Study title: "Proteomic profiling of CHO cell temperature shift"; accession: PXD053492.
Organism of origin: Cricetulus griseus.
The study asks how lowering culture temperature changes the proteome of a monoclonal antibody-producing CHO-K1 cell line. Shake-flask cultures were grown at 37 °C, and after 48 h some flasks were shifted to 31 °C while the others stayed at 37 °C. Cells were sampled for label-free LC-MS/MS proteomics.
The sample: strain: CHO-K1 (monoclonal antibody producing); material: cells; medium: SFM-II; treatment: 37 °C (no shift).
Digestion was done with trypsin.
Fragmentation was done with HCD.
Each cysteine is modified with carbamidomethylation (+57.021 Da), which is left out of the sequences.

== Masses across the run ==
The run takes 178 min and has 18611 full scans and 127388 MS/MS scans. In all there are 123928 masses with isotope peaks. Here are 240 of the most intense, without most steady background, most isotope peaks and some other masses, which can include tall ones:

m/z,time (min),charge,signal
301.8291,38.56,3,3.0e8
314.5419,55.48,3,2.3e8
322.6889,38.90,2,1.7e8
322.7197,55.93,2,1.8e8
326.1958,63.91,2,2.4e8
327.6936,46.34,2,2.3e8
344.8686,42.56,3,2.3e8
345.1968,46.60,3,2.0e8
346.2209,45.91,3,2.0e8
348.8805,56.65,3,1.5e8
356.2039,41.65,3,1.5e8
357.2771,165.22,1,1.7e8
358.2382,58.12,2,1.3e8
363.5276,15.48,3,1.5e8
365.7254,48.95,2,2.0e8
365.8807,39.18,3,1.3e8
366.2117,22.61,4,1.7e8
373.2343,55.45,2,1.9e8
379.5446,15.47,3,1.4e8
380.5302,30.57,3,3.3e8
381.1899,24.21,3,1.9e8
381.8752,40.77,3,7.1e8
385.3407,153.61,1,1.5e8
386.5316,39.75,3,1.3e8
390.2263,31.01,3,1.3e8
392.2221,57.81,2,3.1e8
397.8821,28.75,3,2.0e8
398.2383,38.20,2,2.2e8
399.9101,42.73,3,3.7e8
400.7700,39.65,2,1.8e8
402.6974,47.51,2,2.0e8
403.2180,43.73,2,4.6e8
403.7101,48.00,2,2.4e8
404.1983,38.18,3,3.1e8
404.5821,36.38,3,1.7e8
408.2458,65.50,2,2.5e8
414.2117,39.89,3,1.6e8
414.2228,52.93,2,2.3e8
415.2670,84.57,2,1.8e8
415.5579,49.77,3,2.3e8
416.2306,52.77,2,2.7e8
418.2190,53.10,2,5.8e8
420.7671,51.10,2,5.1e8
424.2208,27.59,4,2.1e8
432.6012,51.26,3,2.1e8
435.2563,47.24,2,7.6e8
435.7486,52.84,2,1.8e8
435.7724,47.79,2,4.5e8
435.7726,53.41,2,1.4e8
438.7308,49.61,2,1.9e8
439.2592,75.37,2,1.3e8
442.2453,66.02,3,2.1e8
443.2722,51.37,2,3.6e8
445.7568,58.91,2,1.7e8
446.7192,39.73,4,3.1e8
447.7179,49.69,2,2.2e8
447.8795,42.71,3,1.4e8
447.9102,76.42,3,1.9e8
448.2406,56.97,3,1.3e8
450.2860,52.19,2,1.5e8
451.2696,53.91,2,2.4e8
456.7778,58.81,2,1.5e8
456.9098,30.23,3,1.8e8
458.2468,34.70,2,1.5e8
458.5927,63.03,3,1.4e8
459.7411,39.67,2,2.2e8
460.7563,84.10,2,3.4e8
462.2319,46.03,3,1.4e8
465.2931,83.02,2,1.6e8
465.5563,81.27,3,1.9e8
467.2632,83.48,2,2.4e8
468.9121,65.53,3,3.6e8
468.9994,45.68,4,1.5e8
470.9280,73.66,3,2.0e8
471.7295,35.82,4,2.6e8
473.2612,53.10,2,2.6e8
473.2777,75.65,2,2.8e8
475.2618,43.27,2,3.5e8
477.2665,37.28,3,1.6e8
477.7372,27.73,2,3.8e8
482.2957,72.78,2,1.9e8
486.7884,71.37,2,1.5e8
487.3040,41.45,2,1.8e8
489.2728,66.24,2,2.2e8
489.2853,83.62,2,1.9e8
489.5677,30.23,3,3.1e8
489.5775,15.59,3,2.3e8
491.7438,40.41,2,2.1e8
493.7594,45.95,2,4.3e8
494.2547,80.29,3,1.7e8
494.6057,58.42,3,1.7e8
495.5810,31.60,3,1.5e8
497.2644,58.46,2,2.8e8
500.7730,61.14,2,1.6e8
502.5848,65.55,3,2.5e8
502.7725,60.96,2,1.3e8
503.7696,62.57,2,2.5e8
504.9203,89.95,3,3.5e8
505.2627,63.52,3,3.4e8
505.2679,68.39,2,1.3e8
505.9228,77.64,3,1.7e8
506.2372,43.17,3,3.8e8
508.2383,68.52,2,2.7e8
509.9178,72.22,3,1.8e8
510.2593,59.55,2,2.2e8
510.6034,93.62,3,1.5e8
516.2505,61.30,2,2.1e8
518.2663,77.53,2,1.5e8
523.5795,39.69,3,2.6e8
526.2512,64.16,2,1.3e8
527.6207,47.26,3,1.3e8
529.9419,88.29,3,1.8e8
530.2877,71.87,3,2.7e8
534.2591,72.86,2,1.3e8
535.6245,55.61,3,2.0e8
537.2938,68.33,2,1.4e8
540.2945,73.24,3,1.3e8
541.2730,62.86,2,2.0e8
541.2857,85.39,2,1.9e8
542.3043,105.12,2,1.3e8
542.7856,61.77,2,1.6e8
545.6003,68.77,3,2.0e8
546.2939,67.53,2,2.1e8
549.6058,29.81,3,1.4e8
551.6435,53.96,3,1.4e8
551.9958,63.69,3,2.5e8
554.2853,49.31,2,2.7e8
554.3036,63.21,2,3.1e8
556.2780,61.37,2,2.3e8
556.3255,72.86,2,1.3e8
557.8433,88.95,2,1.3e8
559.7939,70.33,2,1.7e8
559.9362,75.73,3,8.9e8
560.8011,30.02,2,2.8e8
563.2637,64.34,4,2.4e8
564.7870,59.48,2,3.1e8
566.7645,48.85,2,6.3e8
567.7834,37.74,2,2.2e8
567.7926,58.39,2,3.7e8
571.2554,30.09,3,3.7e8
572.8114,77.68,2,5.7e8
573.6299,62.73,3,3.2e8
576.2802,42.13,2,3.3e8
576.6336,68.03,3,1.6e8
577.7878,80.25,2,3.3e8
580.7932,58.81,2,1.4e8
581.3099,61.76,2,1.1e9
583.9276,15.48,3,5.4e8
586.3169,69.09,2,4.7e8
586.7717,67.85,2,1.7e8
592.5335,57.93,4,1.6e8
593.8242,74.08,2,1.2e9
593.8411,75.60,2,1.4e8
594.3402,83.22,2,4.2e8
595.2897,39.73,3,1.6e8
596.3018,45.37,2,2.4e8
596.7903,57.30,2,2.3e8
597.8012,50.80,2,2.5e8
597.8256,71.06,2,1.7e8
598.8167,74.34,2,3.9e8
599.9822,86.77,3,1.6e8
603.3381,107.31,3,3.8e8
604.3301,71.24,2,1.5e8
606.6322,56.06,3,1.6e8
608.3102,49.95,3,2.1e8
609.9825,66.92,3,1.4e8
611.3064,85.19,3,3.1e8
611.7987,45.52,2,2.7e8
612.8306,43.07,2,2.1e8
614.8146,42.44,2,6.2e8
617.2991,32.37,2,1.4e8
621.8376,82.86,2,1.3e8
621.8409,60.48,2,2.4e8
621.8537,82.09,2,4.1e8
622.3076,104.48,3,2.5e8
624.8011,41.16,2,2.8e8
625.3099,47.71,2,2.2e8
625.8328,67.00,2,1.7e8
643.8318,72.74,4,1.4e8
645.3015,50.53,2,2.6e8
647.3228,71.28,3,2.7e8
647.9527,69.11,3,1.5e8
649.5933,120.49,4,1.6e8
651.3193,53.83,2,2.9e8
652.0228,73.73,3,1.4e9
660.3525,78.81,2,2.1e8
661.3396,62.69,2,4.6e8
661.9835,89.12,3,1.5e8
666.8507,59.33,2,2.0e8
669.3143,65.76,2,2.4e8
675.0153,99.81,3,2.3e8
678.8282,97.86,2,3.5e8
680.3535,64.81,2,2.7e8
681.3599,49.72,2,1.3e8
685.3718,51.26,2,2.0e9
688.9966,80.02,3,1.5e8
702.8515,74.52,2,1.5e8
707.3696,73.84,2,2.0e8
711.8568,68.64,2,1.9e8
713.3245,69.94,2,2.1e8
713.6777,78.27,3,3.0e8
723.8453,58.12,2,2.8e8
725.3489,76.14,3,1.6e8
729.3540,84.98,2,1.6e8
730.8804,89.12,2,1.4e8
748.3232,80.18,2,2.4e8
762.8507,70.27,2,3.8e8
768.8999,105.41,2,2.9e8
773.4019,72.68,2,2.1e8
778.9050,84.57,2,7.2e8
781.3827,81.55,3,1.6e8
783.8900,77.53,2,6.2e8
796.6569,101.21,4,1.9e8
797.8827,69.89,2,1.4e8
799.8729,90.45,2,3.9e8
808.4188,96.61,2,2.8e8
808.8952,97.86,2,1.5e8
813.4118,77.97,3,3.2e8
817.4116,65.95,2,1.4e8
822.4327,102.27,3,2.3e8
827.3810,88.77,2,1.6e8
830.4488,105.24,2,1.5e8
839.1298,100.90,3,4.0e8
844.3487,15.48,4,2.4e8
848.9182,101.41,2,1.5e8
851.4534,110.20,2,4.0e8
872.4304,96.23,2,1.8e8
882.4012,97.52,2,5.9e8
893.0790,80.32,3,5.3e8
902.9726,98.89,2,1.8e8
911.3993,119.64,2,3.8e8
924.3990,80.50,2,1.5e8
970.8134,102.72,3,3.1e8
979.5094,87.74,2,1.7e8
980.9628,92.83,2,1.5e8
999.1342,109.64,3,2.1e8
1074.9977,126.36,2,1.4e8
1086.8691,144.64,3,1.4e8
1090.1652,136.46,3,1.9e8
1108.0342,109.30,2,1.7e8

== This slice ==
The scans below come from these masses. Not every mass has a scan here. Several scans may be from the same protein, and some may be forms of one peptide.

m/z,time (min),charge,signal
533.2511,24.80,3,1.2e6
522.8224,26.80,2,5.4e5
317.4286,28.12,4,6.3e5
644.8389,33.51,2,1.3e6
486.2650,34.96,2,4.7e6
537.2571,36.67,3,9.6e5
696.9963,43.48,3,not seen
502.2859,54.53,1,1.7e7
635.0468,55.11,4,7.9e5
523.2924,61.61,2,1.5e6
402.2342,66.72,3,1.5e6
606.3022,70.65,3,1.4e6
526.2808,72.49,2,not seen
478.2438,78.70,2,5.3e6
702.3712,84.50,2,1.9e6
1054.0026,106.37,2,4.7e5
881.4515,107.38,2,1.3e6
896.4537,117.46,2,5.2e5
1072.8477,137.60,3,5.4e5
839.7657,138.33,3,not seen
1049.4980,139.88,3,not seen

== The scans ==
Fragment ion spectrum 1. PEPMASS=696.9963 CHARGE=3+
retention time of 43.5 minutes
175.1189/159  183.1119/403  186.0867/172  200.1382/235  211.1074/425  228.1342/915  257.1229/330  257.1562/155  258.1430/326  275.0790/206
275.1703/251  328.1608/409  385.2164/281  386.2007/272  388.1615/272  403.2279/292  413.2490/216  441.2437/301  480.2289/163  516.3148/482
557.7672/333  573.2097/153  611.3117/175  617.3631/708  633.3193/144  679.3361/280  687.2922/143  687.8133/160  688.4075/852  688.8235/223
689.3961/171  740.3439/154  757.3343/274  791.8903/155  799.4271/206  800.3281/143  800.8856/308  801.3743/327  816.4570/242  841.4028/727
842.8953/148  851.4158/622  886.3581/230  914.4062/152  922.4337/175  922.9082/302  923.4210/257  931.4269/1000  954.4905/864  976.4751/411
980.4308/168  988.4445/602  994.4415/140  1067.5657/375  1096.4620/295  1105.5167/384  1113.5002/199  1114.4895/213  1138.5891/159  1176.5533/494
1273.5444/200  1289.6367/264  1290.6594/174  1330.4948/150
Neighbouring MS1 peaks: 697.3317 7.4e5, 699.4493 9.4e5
Assignment: LNCTSSHLAECQATLQQK (99%)
From: FYVE and coiled-coil domain-containing protein 1 (I79_015451, G3HWT7)
Assigned peaks:
200.1382 → a2
211.1074 → b2-NH3
228.1342 → b2
257.1229 → int QQ
258.1430 → y2-NH3
275.0790 → int NC
275.1703 → y2
385.2164 → y3-H2O
386.2007 → y3-NH3
388.1615 → b3
403.2279 → y3
480.2289 → y8-NH3 2+
516.3148 → y4
617.3631 → y5
688.4075 → y6
791.8903 → y14-H2O 2+
799.4271 → y7-NH3
800.3281 → b7
800.8856 → y14 2+
816.4570 → y7
842.8953 → y15-NH3 2+
851.4158 → y15 2+
922.4337 → y16-H2O 2+
922.9082 → y16-NH3 2+
931.4269 → y16 2+
976.4751 → y8
988.4445 → y17 2+
1096.4620 → b10-NH3
1105.5167 → y9
1113.5002 → b10
1176.5533 → y10
1273.5444 → b11
1289.6367 → y11

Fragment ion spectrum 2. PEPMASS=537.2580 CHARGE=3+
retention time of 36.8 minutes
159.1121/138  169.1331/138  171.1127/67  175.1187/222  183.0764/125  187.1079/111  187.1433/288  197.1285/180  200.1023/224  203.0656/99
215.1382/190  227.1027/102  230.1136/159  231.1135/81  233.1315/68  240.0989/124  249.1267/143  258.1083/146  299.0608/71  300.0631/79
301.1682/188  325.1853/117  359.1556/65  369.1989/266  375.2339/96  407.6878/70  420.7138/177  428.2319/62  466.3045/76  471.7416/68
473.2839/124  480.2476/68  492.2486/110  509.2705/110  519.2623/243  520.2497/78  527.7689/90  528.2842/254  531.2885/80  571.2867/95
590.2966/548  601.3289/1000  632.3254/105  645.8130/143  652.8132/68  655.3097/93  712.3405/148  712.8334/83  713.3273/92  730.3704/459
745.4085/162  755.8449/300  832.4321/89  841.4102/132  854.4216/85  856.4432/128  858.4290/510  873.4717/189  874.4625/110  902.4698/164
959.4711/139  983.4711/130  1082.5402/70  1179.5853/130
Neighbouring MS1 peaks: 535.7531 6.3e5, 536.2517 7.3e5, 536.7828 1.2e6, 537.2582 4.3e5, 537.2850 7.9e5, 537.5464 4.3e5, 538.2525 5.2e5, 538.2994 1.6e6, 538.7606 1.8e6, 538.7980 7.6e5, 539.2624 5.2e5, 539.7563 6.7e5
Assignment: VSDEPVEAKEDYTK (90%)
From: Ribonuclease H2 subunit B (Rnaseh2b, A0A061IKH0)
Assigned peaks:
159.1121 → a2
187.1079 → b2
590.2966 → y10 2+
645.8130 → y11-H2O 2+
712.3405 → y12 2+
755.8449 → y13 2+
854.4216 → y7
983.4711 → y8
1082.5402 → y9
1179.5853 → y10

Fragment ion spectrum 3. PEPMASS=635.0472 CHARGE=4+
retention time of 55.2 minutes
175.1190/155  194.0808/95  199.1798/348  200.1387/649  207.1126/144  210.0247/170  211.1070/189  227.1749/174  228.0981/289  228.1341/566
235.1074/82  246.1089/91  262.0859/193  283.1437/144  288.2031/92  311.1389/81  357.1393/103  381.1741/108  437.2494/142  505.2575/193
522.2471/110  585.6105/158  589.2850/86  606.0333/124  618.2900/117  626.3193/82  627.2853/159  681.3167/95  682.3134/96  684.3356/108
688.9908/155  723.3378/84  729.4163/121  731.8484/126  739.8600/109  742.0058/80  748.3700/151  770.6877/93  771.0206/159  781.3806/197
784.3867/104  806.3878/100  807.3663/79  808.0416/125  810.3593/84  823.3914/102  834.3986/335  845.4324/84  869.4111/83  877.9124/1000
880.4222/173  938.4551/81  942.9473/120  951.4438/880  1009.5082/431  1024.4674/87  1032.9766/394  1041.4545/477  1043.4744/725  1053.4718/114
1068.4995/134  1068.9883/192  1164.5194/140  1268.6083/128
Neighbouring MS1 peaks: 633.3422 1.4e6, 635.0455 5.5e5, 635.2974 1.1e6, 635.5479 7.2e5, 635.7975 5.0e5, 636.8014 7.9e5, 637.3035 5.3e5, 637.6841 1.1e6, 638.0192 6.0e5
Assignment: VQSSAYFSGDQVSKDKEEDYVR (99%)
From: Ribonuclease H2 subunit B (Rnaseh2b, A0A061IKH0)
Assigned peaks:
175.1190 → y1
200.1387 → a2
207.1126 → int AY-CO
211.1070 → b2-NH3
228.0981 → int SSA-H2O
228.1341 → b2
235.1074 → int AY
246.1089 → int SSA
283.1437 → int YF-CO
311.1389 → int YF
437.2494 → y3
585.6105 → y15 3+
618.2900 → b6-H2O
681.3167 → y5
684.3356 → y11 2+
688.9908 → y17 3+
739.8600 → y12-NH3 2+
748.3700 → y12 2+
770.6877 → y20 3+
771.0206 → y20 3+ isotope
810.3593 → y6
834.3986 → y14 2+
877.9124 → y15 2+
938.4551 → y7
951.4438 → y16 2+
1024.4674 → y17-NH3 2+
1032.9766 → y17 2+
1053.4718 → y8
1068.4995 → y18 2+
1268.6083 → y10

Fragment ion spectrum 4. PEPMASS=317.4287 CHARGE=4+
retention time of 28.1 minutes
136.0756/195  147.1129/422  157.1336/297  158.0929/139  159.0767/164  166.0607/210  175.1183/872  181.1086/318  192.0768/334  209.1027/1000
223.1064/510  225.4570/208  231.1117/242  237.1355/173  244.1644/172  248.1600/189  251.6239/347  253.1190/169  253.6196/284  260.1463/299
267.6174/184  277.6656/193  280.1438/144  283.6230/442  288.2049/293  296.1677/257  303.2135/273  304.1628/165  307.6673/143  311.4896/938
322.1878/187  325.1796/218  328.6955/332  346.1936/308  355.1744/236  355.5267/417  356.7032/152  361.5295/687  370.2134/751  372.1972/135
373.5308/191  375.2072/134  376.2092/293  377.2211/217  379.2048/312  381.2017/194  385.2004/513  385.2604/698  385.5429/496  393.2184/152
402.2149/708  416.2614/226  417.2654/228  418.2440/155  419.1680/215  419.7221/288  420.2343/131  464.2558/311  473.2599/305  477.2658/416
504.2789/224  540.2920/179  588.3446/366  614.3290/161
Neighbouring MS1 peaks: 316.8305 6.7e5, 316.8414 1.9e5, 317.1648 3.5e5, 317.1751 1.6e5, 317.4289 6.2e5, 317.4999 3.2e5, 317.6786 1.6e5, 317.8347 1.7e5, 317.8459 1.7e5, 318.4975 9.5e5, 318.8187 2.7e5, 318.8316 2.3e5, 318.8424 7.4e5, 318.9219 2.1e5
Assignment: LAHALFHTQTK (99%)
From: RAB3 GTPase activating protein subunit 2 (Rab3gap2, A0A8C2LGW3)
Assigned peaks:
147.1129 → y1
157.1336 → a2
237.1355 → y8 4+
248.1600 → y2
307.6673 → y5 2+
322.1878 → b3
361.5295 → y9 3+
372.1972 → y6-H2O 2+
375.2072 → b4-H2O
381.2017 → y6 2+
393.2184 → b4
464.2558 → y8-H2O 2+
473.2599 → y8 2+
477.2658 → y4
614.3290 → y5

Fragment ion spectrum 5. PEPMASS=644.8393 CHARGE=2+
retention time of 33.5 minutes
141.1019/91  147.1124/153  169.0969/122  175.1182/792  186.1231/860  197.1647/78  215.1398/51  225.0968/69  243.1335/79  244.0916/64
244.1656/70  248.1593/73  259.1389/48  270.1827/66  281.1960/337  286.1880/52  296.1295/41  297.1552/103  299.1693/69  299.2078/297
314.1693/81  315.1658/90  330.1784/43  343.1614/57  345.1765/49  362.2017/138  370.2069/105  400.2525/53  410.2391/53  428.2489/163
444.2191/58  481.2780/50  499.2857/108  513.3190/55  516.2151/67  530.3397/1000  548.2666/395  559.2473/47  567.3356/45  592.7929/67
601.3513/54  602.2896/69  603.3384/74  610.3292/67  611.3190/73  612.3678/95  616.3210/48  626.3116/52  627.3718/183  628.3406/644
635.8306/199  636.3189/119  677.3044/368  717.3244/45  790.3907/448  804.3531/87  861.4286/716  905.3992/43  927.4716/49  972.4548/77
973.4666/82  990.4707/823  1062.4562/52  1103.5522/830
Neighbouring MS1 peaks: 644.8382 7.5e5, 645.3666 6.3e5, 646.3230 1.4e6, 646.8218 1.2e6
Assignment: GKLEALEGENTK (99%)
From: FYVE and coiled-coil domain-containing protein 1 (I79_015451, G3HWT7)
Assigned peaks:
147.1124 → y1
169.0969 → b2-NH3
186.1231 → b2
215.1398 → int LE-CO
243.1335 → int LE
244.0916 → int EN
248.1593 → y2
281.1960 → b3-H2O
299.2078 → b3
314.1693 → int LEA
345.1765 → y3-NH3
362.2017 → y3
400.2525 → a4
410.2391 → b4-H2O
428.2489 → b4
481.2780 → b5-H2O
499.2857 → b5
548.2666 → y5
612.3678 → b6
635.8306 → precursor-H2O 2+
636.3189 → precursor-NH3 2+
677.3044 → y6
790.3907 → y7
861.4286 → y8
927.4716 → b9
972.4548 → y9-H2O
973.4666 → y9-H2O isotope
990.4707 → y9
1103.5522 → y10

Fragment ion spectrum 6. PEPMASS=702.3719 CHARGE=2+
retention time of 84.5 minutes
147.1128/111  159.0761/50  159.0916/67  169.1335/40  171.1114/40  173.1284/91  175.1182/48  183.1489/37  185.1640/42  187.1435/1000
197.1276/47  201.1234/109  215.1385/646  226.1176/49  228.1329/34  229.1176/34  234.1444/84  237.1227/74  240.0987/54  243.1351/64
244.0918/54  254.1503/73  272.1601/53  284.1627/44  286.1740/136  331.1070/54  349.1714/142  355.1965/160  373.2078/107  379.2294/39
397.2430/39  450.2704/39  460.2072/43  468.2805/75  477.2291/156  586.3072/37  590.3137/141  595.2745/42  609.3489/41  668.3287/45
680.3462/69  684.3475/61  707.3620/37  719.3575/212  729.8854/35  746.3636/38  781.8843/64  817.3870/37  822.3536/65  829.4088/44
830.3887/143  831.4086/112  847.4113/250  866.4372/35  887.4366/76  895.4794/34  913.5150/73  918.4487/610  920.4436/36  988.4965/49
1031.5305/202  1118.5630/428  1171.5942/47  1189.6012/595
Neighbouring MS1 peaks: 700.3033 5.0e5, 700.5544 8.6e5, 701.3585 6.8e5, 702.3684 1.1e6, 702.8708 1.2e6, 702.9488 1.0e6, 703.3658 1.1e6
Assignment: TLASLAQELQDSK (99%)
From: FYVE and coiled-coil domain-containing protein 1 (I79_015451, G3HWT7)
Assigned peaks:
147.1128 → y1
159.0761 → int AS
173.1284 → int SL-CO
187.1435 → a2
197.1276 → b2-H2O
201.1234 → int SL
215.1385 → b2
234.1444 → y2
243.1351 → int EL
244.0918 → int QD
254.1503 → int LAS-H2O
272.1601 → int LAS
286.1740 → b3
349.1714 → y3
355.1965 → b4-H2O
373.2078 → b4
460.2072 → y4-NH3
468.2805 → b5-H2O
477.2291 → y4
586.3072 → y11-H2O 2+
590.3137 → y5
719.3575 → y6
829.4088 → y7-H2O
830.3887 → y7-NH3
847.4113 → y7
918.4487 → y8
1031.5305 → y9
1118.5630 → y10
1171.5942 → y11-H2O
1189.6012 → y11

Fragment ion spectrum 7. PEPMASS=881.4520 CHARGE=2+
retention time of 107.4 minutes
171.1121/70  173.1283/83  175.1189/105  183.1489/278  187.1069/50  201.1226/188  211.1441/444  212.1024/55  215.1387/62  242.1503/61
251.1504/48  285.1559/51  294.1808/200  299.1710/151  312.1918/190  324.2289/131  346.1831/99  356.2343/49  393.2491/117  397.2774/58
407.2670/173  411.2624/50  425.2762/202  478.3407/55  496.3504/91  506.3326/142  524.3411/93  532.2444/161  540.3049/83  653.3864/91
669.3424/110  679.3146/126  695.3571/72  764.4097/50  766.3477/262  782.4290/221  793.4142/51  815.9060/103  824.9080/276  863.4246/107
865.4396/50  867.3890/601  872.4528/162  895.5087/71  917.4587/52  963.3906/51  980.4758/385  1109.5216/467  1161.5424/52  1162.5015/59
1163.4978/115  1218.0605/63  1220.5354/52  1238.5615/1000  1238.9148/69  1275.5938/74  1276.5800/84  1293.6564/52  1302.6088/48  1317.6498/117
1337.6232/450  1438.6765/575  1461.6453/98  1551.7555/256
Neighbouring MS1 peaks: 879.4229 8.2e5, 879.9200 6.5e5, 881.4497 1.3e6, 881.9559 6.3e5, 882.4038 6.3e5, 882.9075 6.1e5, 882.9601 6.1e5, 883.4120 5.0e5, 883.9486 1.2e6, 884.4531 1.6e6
Assignment: LPLTVEEITSFGEGNR (99%)
From: FYVE and coiled-coil domain-containing protein 1 (I79_015451, G3HWT7)
Assigned peaks:
173.1283 → int TV-CO
175.1189 → y1
183.1489 → a2
201.1226 → int TV
211.1441 → b2
215.1387 → int LT
294.1808 → int PLT-H2O
312.1918 → int PLT
324.2289 → b3
346.1831 → y3
397.2774 → a4
407.2670 → b4-H2O
411.2624 → int PLTV
425.2762 → b4
496.3504 → a5
506.3326 → b5-H2O
524.3411 → b5
532.2444 → y5
540.3049 → int PLTVE
653.3864 → b6
669.3424 → int PLTVEE
679.3146 → y6
764.4097 → b7-H2O
766.3477 → y7
782.4290 → b7
815.9060 → y15-H2O 2+
824.9080 → y15 2+
867.3890 → y8
872.4528 → precursor-H2O 2+
895.5087 → b8
980.4758 → y9
1109.5216 → y10
1220.5354 → y11-H2O
1238.5615 → y11
1337.6232 → y12
1438.6765 → y13
1551.7555 → y14

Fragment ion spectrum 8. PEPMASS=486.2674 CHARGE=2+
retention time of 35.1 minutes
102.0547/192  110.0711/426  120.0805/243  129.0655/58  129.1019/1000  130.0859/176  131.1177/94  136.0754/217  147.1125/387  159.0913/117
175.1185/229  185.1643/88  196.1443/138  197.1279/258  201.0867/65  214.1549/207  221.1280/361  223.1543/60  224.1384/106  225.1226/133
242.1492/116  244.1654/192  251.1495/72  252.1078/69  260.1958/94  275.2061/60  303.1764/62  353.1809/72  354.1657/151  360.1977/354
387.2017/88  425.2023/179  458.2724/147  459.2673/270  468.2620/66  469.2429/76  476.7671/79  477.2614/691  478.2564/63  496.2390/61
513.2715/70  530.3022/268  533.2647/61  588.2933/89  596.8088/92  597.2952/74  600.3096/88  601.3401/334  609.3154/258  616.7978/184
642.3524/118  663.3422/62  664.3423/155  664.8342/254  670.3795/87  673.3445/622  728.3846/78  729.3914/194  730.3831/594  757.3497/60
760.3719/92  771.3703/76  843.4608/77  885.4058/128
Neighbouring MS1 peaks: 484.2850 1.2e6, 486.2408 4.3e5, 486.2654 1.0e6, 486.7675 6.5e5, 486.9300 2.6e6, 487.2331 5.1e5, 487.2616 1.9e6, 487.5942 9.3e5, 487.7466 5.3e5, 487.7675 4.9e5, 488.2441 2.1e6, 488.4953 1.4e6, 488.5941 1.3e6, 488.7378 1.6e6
Assignment: QLEAAVGGAR (99%)
From: Xylulose kinase (A0A8C2MKW5)
Assigned peaks:
102.0547 → immonium E
175.1185 → y1
214.1549 → a2
224.1384 → b2-H2O
225.1226 → b2-NH3
242.1492 → b2
303.1764 → y3
353.1809 → b3-H2O
354.1657 → b3-NH3
360.1977 → y4
425.2023 → b4-NH3
459.2673 → y5
477.2614 → precursor-H2O 2+
496.2390 → b5-NH3
530.3022 → y6
601.3401 → y7
730.3831 → y8
843.4608 → y9

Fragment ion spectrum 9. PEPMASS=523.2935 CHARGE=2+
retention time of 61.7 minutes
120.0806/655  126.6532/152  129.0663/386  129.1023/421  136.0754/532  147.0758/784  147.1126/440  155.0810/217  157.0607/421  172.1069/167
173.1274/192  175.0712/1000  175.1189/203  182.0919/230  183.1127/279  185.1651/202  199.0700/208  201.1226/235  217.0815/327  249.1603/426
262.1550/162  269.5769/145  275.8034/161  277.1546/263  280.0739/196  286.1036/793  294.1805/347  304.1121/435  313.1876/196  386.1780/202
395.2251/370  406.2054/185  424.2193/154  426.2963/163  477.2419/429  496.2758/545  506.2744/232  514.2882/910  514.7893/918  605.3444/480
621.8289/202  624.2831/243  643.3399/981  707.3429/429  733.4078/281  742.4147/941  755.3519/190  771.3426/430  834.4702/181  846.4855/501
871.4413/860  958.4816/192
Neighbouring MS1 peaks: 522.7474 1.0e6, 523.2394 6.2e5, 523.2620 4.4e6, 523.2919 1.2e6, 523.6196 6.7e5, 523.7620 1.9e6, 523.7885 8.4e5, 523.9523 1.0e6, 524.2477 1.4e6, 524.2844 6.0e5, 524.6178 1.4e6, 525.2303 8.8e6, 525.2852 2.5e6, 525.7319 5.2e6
Assignment: QALQVMISR (99%)
From: FYVE and coiled-coil domain-containing protein 1 (I79_015451, G3HWT7)
Assigned peaks:
172.1069 → a2
175.1189 → y1
182.0919 → b2-H2O
262.1550 → y2
313.1876 → b3
424.2193 → b4-NH3
506.2744 → y4
514.2882 → precursor-H2O 2+
514.7893 → precursor-NH3 2+
605.3444 → y5
733.4078 → y6
846.4855 → y7

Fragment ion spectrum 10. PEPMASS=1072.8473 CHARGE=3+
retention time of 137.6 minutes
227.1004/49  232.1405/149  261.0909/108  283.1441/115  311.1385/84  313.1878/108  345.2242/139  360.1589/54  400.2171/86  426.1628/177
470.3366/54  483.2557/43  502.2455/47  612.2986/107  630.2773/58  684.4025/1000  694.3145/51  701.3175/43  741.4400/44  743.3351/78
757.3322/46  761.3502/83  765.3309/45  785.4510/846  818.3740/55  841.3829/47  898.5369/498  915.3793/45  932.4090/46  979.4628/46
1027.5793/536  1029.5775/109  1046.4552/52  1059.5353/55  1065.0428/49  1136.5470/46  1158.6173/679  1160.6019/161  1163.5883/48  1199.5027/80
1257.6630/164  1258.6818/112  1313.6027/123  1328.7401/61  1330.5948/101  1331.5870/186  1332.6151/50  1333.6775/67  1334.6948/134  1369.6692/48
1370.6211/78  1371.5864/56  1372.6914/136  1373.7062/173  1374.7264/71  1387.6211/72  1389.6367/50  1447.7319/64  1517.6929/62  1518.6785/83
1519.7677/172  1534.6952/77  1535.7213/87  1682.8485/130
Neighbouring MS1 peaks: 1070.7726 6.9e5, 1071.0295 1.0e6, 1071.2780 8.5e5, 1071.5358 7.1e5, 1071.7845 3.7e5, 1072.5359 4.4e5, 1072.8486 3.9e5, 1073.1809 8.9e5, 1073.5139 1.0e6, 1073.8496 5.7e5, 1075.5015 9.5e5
Assignment: ALQSTEMGNNGNLGFYFDVMEITPEIIGR (99%)
From: Xylulose kinase (A0A8C2MKW5)
Assigned peaks:
227.1004 → int PE
232.1405 → y2
261.0909 → int EM
283.1441 → int FY-CO
311.1385 → int FY
313.1878 → b3
345.2242 → y3
360.1589 → int VME
400.2171 → b4
426.1628 → int YFD
483.2557 → b5-H2O
612.2986 → b6-H2O
684.4025 → y6
743.3351 → b7-H2O
761.3502 → b7
785.4510 → y7
818.3740 → b8
898.5369 → y8
915.3793 → b9-NH3
932.4090 → b9
1027.5793 → y9
1046.4552 → b10
1158.6173 → y10
1199.5027 → b12-H2O
1330.5948 → b13
1370.6211 → b14-NH3
1372.6914 → y12
1373.7062 → y12 isotope
1387.6211 → b14
1519.7677 → y13
1534.6952 → b15
1682.8485 → y14

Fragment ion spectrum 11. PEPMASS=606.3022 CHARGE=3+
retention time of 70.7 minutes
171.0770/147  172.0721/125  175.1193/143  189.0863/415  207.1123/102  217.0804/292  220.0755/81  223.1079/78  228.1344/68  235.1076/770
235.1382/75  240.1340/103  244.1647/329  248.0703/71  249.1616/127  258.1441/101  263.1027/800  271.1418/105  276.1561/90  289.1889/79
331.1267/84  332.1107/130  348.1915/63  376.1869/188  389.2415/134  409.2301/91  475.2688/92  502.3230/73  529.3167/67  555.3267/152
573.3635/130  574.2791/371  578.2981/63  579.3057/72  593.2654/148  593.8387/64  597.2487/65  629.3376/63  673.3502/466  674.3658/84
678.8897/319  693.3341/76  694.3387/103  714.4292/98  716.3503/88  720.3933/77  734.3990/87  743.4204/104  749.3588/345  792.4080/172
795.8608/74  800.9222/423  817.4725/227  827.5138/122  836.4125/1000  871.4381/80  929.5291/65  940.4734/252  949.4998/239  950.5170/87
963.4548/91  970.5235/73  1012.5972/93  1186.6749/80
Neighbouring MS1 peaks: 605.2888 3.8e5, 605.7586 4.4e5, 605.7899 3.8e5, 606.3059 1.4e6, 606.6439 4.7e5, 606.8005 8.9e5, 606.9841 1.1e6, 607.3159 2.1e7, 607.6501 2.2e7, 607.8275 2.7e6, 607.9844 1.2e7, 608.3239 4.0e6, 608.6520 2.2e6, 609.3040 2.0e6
Assignment: SEDEGIEKENLAILEK (90%)
From: E2 ubiquitin-conjugating enzyme (Ube2q2, A0A9J7G282)
Assigned peaks:
189.0863 → a2
217.0804 → b2
258.1441 → y2-H2O
276.1561 → y2
332.1107 → b3
389.2415 → y3
502.3230 → y4
529.3167 → y9 2+
573.3635 → y5
593.8387 → y10 2+
678.8897 → y12 2+
734.3990 → y13-H2O 2+
743.4204 → y13 2+
792.4080 → y14-NH3 2+
800.9222 → y14 2+
929.5291 → y8
1186.6749 → y10

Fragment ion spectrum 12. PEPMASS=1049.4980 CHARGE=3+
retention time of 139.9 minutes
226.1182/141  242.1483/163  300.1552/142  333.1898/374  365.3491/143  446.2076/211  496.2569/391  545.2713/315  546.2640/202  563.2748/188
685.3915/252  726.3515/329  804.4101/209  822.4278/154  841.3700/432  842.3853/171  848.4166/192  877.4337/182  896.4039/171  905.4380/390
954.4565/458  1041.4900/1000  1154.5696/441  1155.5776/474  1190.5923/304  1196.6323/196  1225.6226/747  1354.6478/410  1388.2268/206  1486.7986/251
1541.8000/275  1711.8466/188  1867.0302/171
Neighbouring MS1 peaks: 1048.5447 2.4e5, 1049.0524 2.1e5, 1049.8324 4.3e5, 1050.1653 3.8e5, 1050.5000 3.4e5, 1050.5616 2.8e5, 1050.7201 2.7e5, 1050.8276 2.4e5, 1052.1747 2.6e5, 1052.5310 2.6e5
Assignment: FSQTVLGADAEALTDSWEALSLDTEYWK (90%)
From: RAB3 GTPase activating protein subunit 2 (Rab3gap2, A0A8C2LGW3)
Assigned peaks:
242.1483 → int LGA
333.1898 → y2
446.2076 → b4-H2O
496.2569 → y3
545.2713 → b5-H2O
546.2640 → b5-NH3
563.2748 → b5
726.3515 → y5
804.4101 → b8
841.3700 → y6
954.4565 → y7
1041.4900 → y8
1154.5696 → y9
1155.5776 → y9 isotope
1190.5923 → b12
1225.6226 → y10
1354.6478 → y11

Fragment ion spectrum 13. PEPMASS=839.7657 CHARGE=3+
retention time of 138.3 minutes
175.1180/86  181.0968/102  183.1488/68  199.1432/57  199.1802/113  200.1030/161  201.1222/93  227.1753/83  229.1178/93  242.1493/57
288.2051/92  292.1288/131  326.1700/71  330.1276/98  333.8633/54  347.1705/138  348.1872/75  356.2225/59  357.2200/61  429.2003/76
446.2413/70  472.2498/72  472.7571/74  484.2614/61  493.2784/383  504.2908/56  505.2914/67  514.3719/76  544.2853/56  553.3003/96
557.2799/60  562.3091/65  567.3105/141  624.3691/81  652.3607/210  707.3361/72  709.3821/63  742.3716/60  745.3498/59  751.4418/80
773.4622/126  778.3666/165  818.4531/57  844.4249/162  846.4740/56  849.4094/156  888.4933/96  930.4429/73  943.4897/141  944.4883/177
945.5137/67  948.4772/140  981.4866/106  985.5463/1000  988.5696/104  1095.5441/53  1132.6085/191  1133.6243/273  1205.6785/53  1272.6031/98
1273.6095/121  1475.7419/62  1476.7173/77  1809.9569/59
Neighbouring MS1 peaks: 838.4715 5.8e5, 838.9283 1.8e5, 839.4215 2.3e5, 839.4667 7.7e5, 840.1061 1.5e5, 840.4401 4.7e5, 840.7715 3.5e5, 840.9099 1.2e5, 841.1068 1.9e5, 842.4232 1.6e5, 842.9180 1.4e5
Assignment: YQPLDQVVVDDLFPDCVLLLR (90%)
From: Ribonuclease H2 subunit B (Rnaseh2b, A0A061IKH0)
Assigned peaks:
175.1180 → y1
288.2051 → y2
292.1288 → b2
326.1700 → int PLD
330.1276 → int VDD
484.2614 → b4-H2O
493.2784 → y8 2+
514.3719 → y4
553.3003 → int PLDQV
652.3607 → int PLDQVV
745.3498 → b6
773.4622 → y6
844.4249 → b7
888.4933 → y7
943.4897 → b8
985.5463 → y8
1132.6085 → y9
1272.6031 → b11
1273.6095 → b11 isotope
1475.7419 → y12

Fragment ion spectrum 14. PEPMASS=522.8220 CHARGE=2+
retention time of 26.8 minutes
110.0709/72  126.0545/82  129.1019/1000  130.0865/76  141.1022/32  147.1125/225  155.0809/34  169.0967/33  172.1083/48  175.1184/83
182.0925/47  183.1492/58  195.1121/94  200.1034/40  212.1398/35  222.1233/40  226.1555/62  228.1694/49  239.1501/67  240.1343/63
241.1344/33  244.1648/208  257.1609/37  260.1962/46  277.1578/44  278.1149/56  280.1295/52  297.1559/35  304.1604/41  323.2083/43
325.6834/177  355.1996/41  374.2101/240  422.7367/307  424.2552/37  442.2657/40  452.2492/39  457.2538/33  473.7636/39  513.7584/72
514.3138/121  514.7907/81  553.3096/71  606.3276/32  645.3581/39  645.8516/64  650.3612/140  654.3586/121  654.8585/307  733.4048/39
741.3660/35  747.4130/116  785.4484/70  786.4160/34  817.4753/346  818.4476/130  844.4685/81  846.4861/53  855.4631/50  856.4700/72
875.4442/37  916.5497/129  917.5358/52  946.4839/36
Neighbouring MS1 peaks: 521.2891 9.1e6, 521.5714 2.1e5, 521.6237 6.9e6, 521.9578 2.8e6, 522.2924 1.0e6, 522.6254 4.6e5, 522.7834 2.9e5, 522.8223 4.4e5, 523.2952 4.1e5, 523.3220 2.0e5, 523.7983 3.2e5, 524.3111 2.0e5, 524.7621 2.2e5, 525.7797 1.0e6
Assignment: KVSQTVAALK (90%)
From: Ribonuclease H2 subunit B (Rnaseh2b, A0A061IKH0)
Assigned peaks:
129.1019 → y1-H2O
130.0865 → y1-NH3
147.1125 → y1
228.1694 → b2
260.1962 → y2
514.3138 → precursor-NH3 2+
785.4484 → b8
817.4753 → y8
916.5497 → y9

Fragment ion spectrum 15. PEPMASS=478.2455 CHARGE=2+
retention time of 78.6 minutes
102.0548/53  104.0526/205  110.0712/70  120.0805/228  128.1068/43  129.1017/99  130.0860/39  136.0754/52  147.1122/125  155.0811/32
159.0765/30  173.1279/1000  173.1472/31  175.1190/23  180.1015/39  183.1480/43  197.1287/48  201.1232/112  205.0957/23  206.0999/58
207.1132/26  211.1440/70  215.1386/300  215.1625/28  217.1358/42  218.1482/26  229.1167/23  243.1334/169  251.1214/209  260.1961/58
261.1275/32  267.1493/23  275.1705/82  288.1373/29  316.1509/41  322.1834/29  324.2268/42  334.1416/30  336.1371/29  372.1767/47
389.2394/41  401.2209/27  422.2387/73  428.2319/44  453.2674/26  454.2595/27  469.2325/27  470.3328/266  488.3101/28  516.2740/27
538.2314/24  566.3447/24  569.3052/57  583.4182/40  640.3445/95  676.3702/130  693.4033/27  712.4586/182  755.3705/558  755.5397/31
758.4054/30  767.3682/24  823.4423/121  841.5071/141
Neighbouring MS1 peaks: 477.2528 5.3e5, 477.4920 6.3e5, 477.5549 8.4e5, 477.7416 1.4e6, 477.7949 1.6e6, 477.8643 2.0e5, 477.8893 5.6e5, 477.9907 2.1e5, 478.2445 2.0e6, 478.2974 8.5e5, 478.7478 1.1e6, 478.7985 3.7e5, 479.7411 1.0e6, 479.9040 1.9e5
Assignment: SIDAFFGAK (99%)
From: Ribonuclease H2 subunit B (Rnaseh2b, A0A061IKH0)
Assigned peaks:
120.0805 → immonium F
129.1017 → y1-H2O
130.0860 → y1-NH3
147.1122 → y1
173.1279 → a2
201.1232 → b2
205.0957 → int FG
218.1482 → y2
229.1167 → int ID
275.1705 → y3
316.1509 → b3
334.1416 → int DAF
422.2387 → y4
569.3052 → y5
640.3445 → y6
755.3705 → y7
Probably mixed in: LEEIPLIK/2 at m/z 477.79, with b2 243.1334, y2 260.1961, b3 372.1767, y4 470.3328, y5 583.4182, y6 712.4586

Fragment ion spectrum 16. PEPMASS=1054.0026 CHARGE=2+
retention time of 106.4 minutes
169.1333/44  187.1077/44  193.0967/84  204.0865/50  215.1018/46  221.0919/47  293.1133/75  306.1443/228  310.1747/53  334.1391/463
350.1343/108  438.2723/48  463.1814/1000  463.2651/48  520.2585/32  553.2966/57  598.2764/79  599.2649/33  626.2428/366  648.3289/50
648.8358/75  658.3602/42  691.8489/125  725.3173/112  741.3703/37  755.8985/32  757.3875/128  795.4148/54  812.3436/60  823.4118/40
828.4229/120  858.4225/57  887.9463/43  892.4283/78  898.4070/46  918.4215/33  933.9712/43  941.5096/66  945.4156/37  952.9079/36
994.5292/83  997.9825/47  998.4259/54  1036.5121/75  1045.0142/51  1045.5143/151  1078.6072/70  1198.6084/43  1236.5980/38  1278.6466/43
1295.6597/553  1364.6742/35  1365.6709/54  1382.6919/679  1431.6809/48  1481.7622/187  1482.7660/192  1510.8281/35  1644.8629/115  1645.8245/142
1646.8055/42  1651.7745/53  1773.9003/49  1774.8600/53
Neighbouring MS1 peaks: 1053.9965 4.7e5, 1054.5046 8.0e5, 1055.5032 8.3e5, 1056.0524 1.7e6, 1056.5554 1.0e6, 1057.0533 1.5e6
Assignment: (+42.01)-AGYEYVSPEQLAGFDKYK (99%)
From: Ethanolaminephosphotransferase 1 (Selenoi, A0A9J7HWM3)
Assigned peaks:
187.1077 → int VS
193.0967 → int GY-CO
221.0919 → int GY
293.1133 → int YE
306.1443 → a3
310.1747 → y2
334.1391 → b3
350.1343 → int GYE
438.2723 → y3
463.1814 → b4
553.2966 → y4
626.2428 → b5
648.3289 → y11 2+
648.8358 → y11 2+ isotope
691.8489 → y12 2+
725.3173 → b6
757.3875 → y6
812.3436 → b7
828.4229 → y7
941.5096 → y8
1198.6084 → y10
1295.6597 → y11
1364.6742 → y12-H2O
1365.6709 → y12-NH3
1382.6919 → y12
1481.7622 → y13
1482.7660 → y13 isotope

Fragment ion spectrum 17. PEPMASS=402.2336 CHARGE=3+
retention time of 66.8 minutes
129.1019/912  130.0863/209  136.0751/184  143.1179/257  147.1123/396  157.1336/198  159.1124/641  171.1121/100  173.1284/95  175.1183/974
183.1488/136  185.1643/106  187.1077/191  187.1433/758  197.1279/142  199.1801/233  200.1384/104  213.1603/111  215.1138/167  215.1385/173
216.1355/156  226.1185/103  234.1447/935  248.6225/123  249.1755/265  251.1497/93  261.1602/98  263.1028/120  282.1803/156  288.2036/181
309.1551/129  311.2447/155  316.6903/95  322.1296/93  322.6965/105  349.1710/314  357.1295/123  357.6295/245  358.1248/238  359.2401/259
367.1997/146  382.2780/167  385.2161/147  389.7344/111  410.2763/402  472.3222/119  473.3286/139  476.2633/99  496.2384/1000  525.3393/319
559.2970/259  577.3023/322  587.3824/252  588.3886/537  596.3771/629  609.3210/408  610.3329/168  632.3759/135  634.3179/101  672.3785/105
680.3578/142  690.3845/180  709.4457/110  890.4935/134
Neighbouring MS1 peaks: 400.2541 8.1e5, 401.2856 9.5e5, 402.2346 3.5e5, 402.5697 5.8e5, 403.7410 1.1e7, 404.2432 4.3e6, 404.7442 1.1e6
Assignment: SVKPLALFDSK (99%)
From: RAB3 GTPase activating protein subunit 2 (Rab3gap2, A0A8C2LGW3)
Assigned peaks:
129.1019 → y1-H2O
130.0863 → y1-NH3
147.1123 → y1
159.1124 → a2
187.1077 → b2
216.1355 → y2-H2O
234.1447 → y2
248.6225 → y4 2+
282.1803 → int PLA
349.1710 → y3
410.2763 → int KPLA
496.2384 → y4
525.3393 → b5
596.3771 → b6
609.3210 → y5
680.3578 → y6
890.4935 → y8

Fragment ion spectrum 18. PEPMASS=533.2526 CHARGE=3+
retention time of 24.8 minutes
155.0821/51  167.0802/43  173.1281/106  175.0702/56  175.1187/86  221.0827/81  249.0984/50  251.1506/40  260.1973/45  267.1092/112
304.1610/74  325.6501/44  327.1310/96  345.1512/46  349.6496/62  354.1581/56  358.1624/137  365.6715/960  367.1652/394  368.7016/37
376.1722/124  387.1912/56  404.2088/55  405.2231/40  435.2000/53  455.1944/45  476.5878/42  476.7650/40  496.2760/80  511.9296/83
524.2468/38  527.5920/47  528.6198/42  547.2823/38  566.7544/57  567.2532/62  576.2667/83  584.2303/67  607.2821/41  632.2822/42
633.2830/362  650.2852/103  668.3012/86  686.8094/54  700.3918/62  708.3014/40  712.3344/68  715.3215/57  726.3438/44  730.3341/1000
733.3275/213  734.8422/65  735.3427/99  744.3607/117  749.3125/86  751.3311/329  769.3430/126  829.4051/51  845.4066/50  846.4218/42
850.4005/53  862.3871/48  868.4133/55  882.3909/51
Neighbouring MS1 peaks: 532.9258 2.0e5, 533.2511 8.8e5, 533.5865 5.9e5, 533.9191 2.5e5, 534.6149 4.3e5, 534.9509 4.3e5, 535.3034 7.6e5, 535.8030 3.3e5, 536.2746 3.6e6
Assignment: EHVSNTTVPGGDQEK (99%)
From: FYVE and coiled-coil domain-containing protein 1 (I79_015451, G3HWT7)
Assigned peaks:
155.0821 → int PG
249.0984 → b2-H2O
267.1092 → b2
325.6501 → b6-H2O 2+
327.1310 → int PGGD
365.6715 → y7 2+
376.1722 → b7-H2O 2+
387.1912 → y3-NH3
404.2088 → y3
435.2000 → b4-H2O
567.2532 → b5
576.2667 → y5
584.2303 → int PGGDQE
633.2830 → y6
650.2852 → b6-H2O
668.3012 → b6
712.3344 → y7-H2O
726.3438 → y14-NH3 2+
730.3341 → y7
734.8422 → y14 2+
735.3427 → y14 2+ isotope
751.3311 → b7-H2O
769.3430 → b7
829.4051 → y8
850.4005 → b8-H2O
868.4133 → b8

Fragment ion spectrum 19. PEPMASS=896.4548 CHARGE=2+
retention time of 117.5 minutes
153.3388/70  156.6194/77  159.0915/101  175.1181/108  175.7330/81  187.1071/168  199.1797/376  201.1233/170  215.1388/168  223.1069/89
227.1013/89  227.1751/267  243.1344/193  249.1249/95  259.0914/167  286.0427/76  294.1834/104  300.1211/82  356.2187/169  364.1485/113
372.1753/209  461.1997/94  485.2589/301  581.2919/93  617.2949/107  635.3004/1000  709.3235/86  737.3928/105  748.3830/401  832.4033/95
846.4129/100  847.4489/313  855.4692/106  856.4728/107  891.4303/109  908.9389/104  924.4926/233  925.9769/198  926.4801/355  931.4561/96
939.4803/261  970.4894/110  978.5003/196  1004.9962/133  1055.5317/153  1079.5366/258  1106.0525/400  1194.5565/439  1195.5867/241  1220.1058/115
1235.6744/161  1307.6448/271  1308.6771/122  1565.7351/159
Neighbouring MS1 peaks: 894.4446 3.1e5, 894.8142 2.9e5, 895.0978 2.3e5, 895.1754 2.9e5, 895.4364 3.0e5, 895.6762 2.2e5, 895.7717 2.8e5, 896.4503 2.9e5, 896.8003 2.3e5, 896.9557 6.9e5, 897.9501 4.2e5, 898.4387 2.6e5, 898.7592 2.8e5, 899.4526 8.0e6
Assignment: ILEEIDTMVLPEDFK (99%)
From: BAG family molecular chaperone regulator 1 (A0A8C2MWD5)
Assigned peaks:
199.1797 → a2
215.1388 → int LE-CO
227.1013 → int PE
227.1751 → b2
243.1344 → int LE
259.0914 → int EE
294.1834 → y2
356.2187 → b3
372.1753 → int LEE
485.2589 → b4
617.2949 → y5-H2O
635.3004 → y5
748.3830 → y6
847.4489 → y7
978.5003 → y8
1079.5366 → y9
1194.5565 → y10
1307.6448 → y11
1565.7351 → y13

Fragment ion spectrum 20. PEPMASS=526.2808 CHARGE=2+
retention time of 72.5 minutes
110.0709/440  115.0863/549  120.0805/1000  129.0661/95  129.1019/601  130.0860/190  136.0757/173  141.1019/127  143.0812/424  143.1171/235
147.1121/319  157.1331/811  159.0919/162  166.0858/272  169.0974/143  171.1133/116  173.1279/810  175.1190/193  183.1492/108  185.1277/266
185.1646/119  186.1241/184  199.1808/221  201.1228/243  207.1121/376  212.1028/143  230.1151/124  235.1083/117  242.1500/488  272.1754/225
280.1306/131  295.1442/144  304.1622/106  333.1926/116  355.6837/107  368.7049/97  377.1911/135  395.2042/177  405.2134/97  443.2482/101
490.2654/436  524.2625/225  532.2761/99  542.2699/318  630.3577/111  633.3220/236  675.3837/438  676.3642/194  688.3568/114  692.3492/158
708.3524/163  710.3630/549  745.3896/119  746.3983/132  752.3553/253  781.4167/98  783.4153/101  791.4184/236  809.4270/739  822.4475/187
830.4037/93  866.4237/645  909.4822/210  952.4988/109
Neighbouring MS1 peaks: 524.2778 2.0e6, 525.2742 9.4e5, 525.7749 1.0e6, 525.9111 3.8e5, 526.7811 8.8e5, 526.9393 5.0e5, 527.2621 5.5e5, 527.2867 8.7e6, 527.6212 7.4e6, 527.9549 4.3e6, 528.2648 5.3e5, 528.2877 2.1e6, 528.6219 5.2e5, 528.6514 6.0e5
Assignment: AASFGKPINF (99%)
From: Dihydrolipoyl dehydrogenase, mitochondrial (DLD, Q8CIZ7)
Assigned peaks:
115.0863 → a2
120.0805 → immonium F
143.0812 → b2
166.0858 → y1
212.1028 → b3-H2O
230.1151 → b3
280.1306 → y2
333.1926 → int FGK
490.2654 → y4
675.3837 → y6
822.4475 → y7
909.4822 → y8

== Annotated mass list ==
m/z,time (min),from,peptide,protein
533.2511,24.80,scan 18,EHVSNTTVPGGDQEK,FYVE and coiled-coil domain-containing protein 1 (G3HWT7)
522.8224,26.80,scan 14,KVSQTVAALK,Rnaseh2b
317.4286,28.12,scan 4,LAHALFHTQTK,Rab3gap2
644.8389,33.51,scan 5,GKLEALEGENTK,FYVE and coiled-coil domain-containing protein 1 (G3HWT7)
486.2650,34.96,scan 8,QLEAAVGGAR,Xylulose kinase (A0A8C2MKW5)
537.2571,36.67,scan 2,VSDEPVEAKEDYTK,Rnaseh2b
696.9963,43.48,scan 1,LNCTSSHLAECQATLQQK,FYVE and coiled-coil domain-containing protein 1 (G3HWT7)
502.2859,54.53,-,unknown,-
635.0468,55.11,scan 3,VQSSAYFSGDQVSKDKEEDYVR,Rnaseh2b
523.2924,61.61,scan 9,QALQVMISR,FYVE and coiled-coil domain-containing protein 1 (G3HWT7)
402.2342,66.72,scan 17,SVKPLALFDSK,Rab3gap2
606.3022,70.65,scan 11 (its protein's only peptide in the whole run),SEDEGIEKENLAILEK,Ube2q2 (rests on one peptide)
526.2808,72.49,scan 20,AASFGKPINF,DLD
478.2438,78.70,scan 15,SIDAFFGAK,Rnaseh2b
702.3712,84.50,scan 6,TLASLAQELQDSK,FYVE and coiled-coil domain-containing protein 1 (G3HWT7)
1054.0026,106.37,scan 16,(+42.01)-AGYEYVSPEQLAGFDKYK,Selenoi
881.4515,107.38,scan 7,LPLTVEEITSFGEGNR,FYVE and coiled-coil domain-containing protein 1 (G3HWT7)
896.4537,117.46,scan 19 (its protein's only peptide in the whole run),ILEEIDTMVLPEDFK,BAG family molecular chaperone regulator 1 (A0A8C2MWD5) (rests on one peptide)
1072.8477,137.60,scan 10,ALQSTEMGNNGNLGFYFDVMEITPEIIGR,Xylulose kinase (A0A8C2MKW5)
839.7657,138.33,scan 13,YQPLDQVVVDDLFPDCVLLLR,Rnaseh2b
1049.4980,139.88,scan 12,FSQTVLGADAEALTDSWEALSLDTEYWK,Rab3gap2

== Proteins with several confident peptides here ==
- Scans 1, 5, 6, 7, 9 and 18: 6 peptides of FYVE and coiled-coil domain-containing protein 1 (I79_015451, G3HWT7). These scans cover residues 298-306, 426-437, 614-628, 935-947, 1070-1087 and 1360-1375 of its 1488 residues.
- Scans 2, 3, 13, 14 and 15: 5 peptides of Ribonuclease H2 subunit B (Rnaseh2b, A0A061IKH0). These scans cover residues 109-129, 166-175, 185-206, 247-260 and 292-300 of its 307 residues.
- Scans 4, 12 and 17: 3 peptides of RAB3 GTPase activating protein subunit 2 (Rab3gap2, A0A8C2LGW3). These scans cover residues 859-886, 1174-1184 and 1310-1320 of its 1389 residues.
- Scans 8 and 10: 2 peptides of Xylulose kinase (A0A8C2MKW5). These scans cover residues 160-169 and 373-401 of its 548 residues.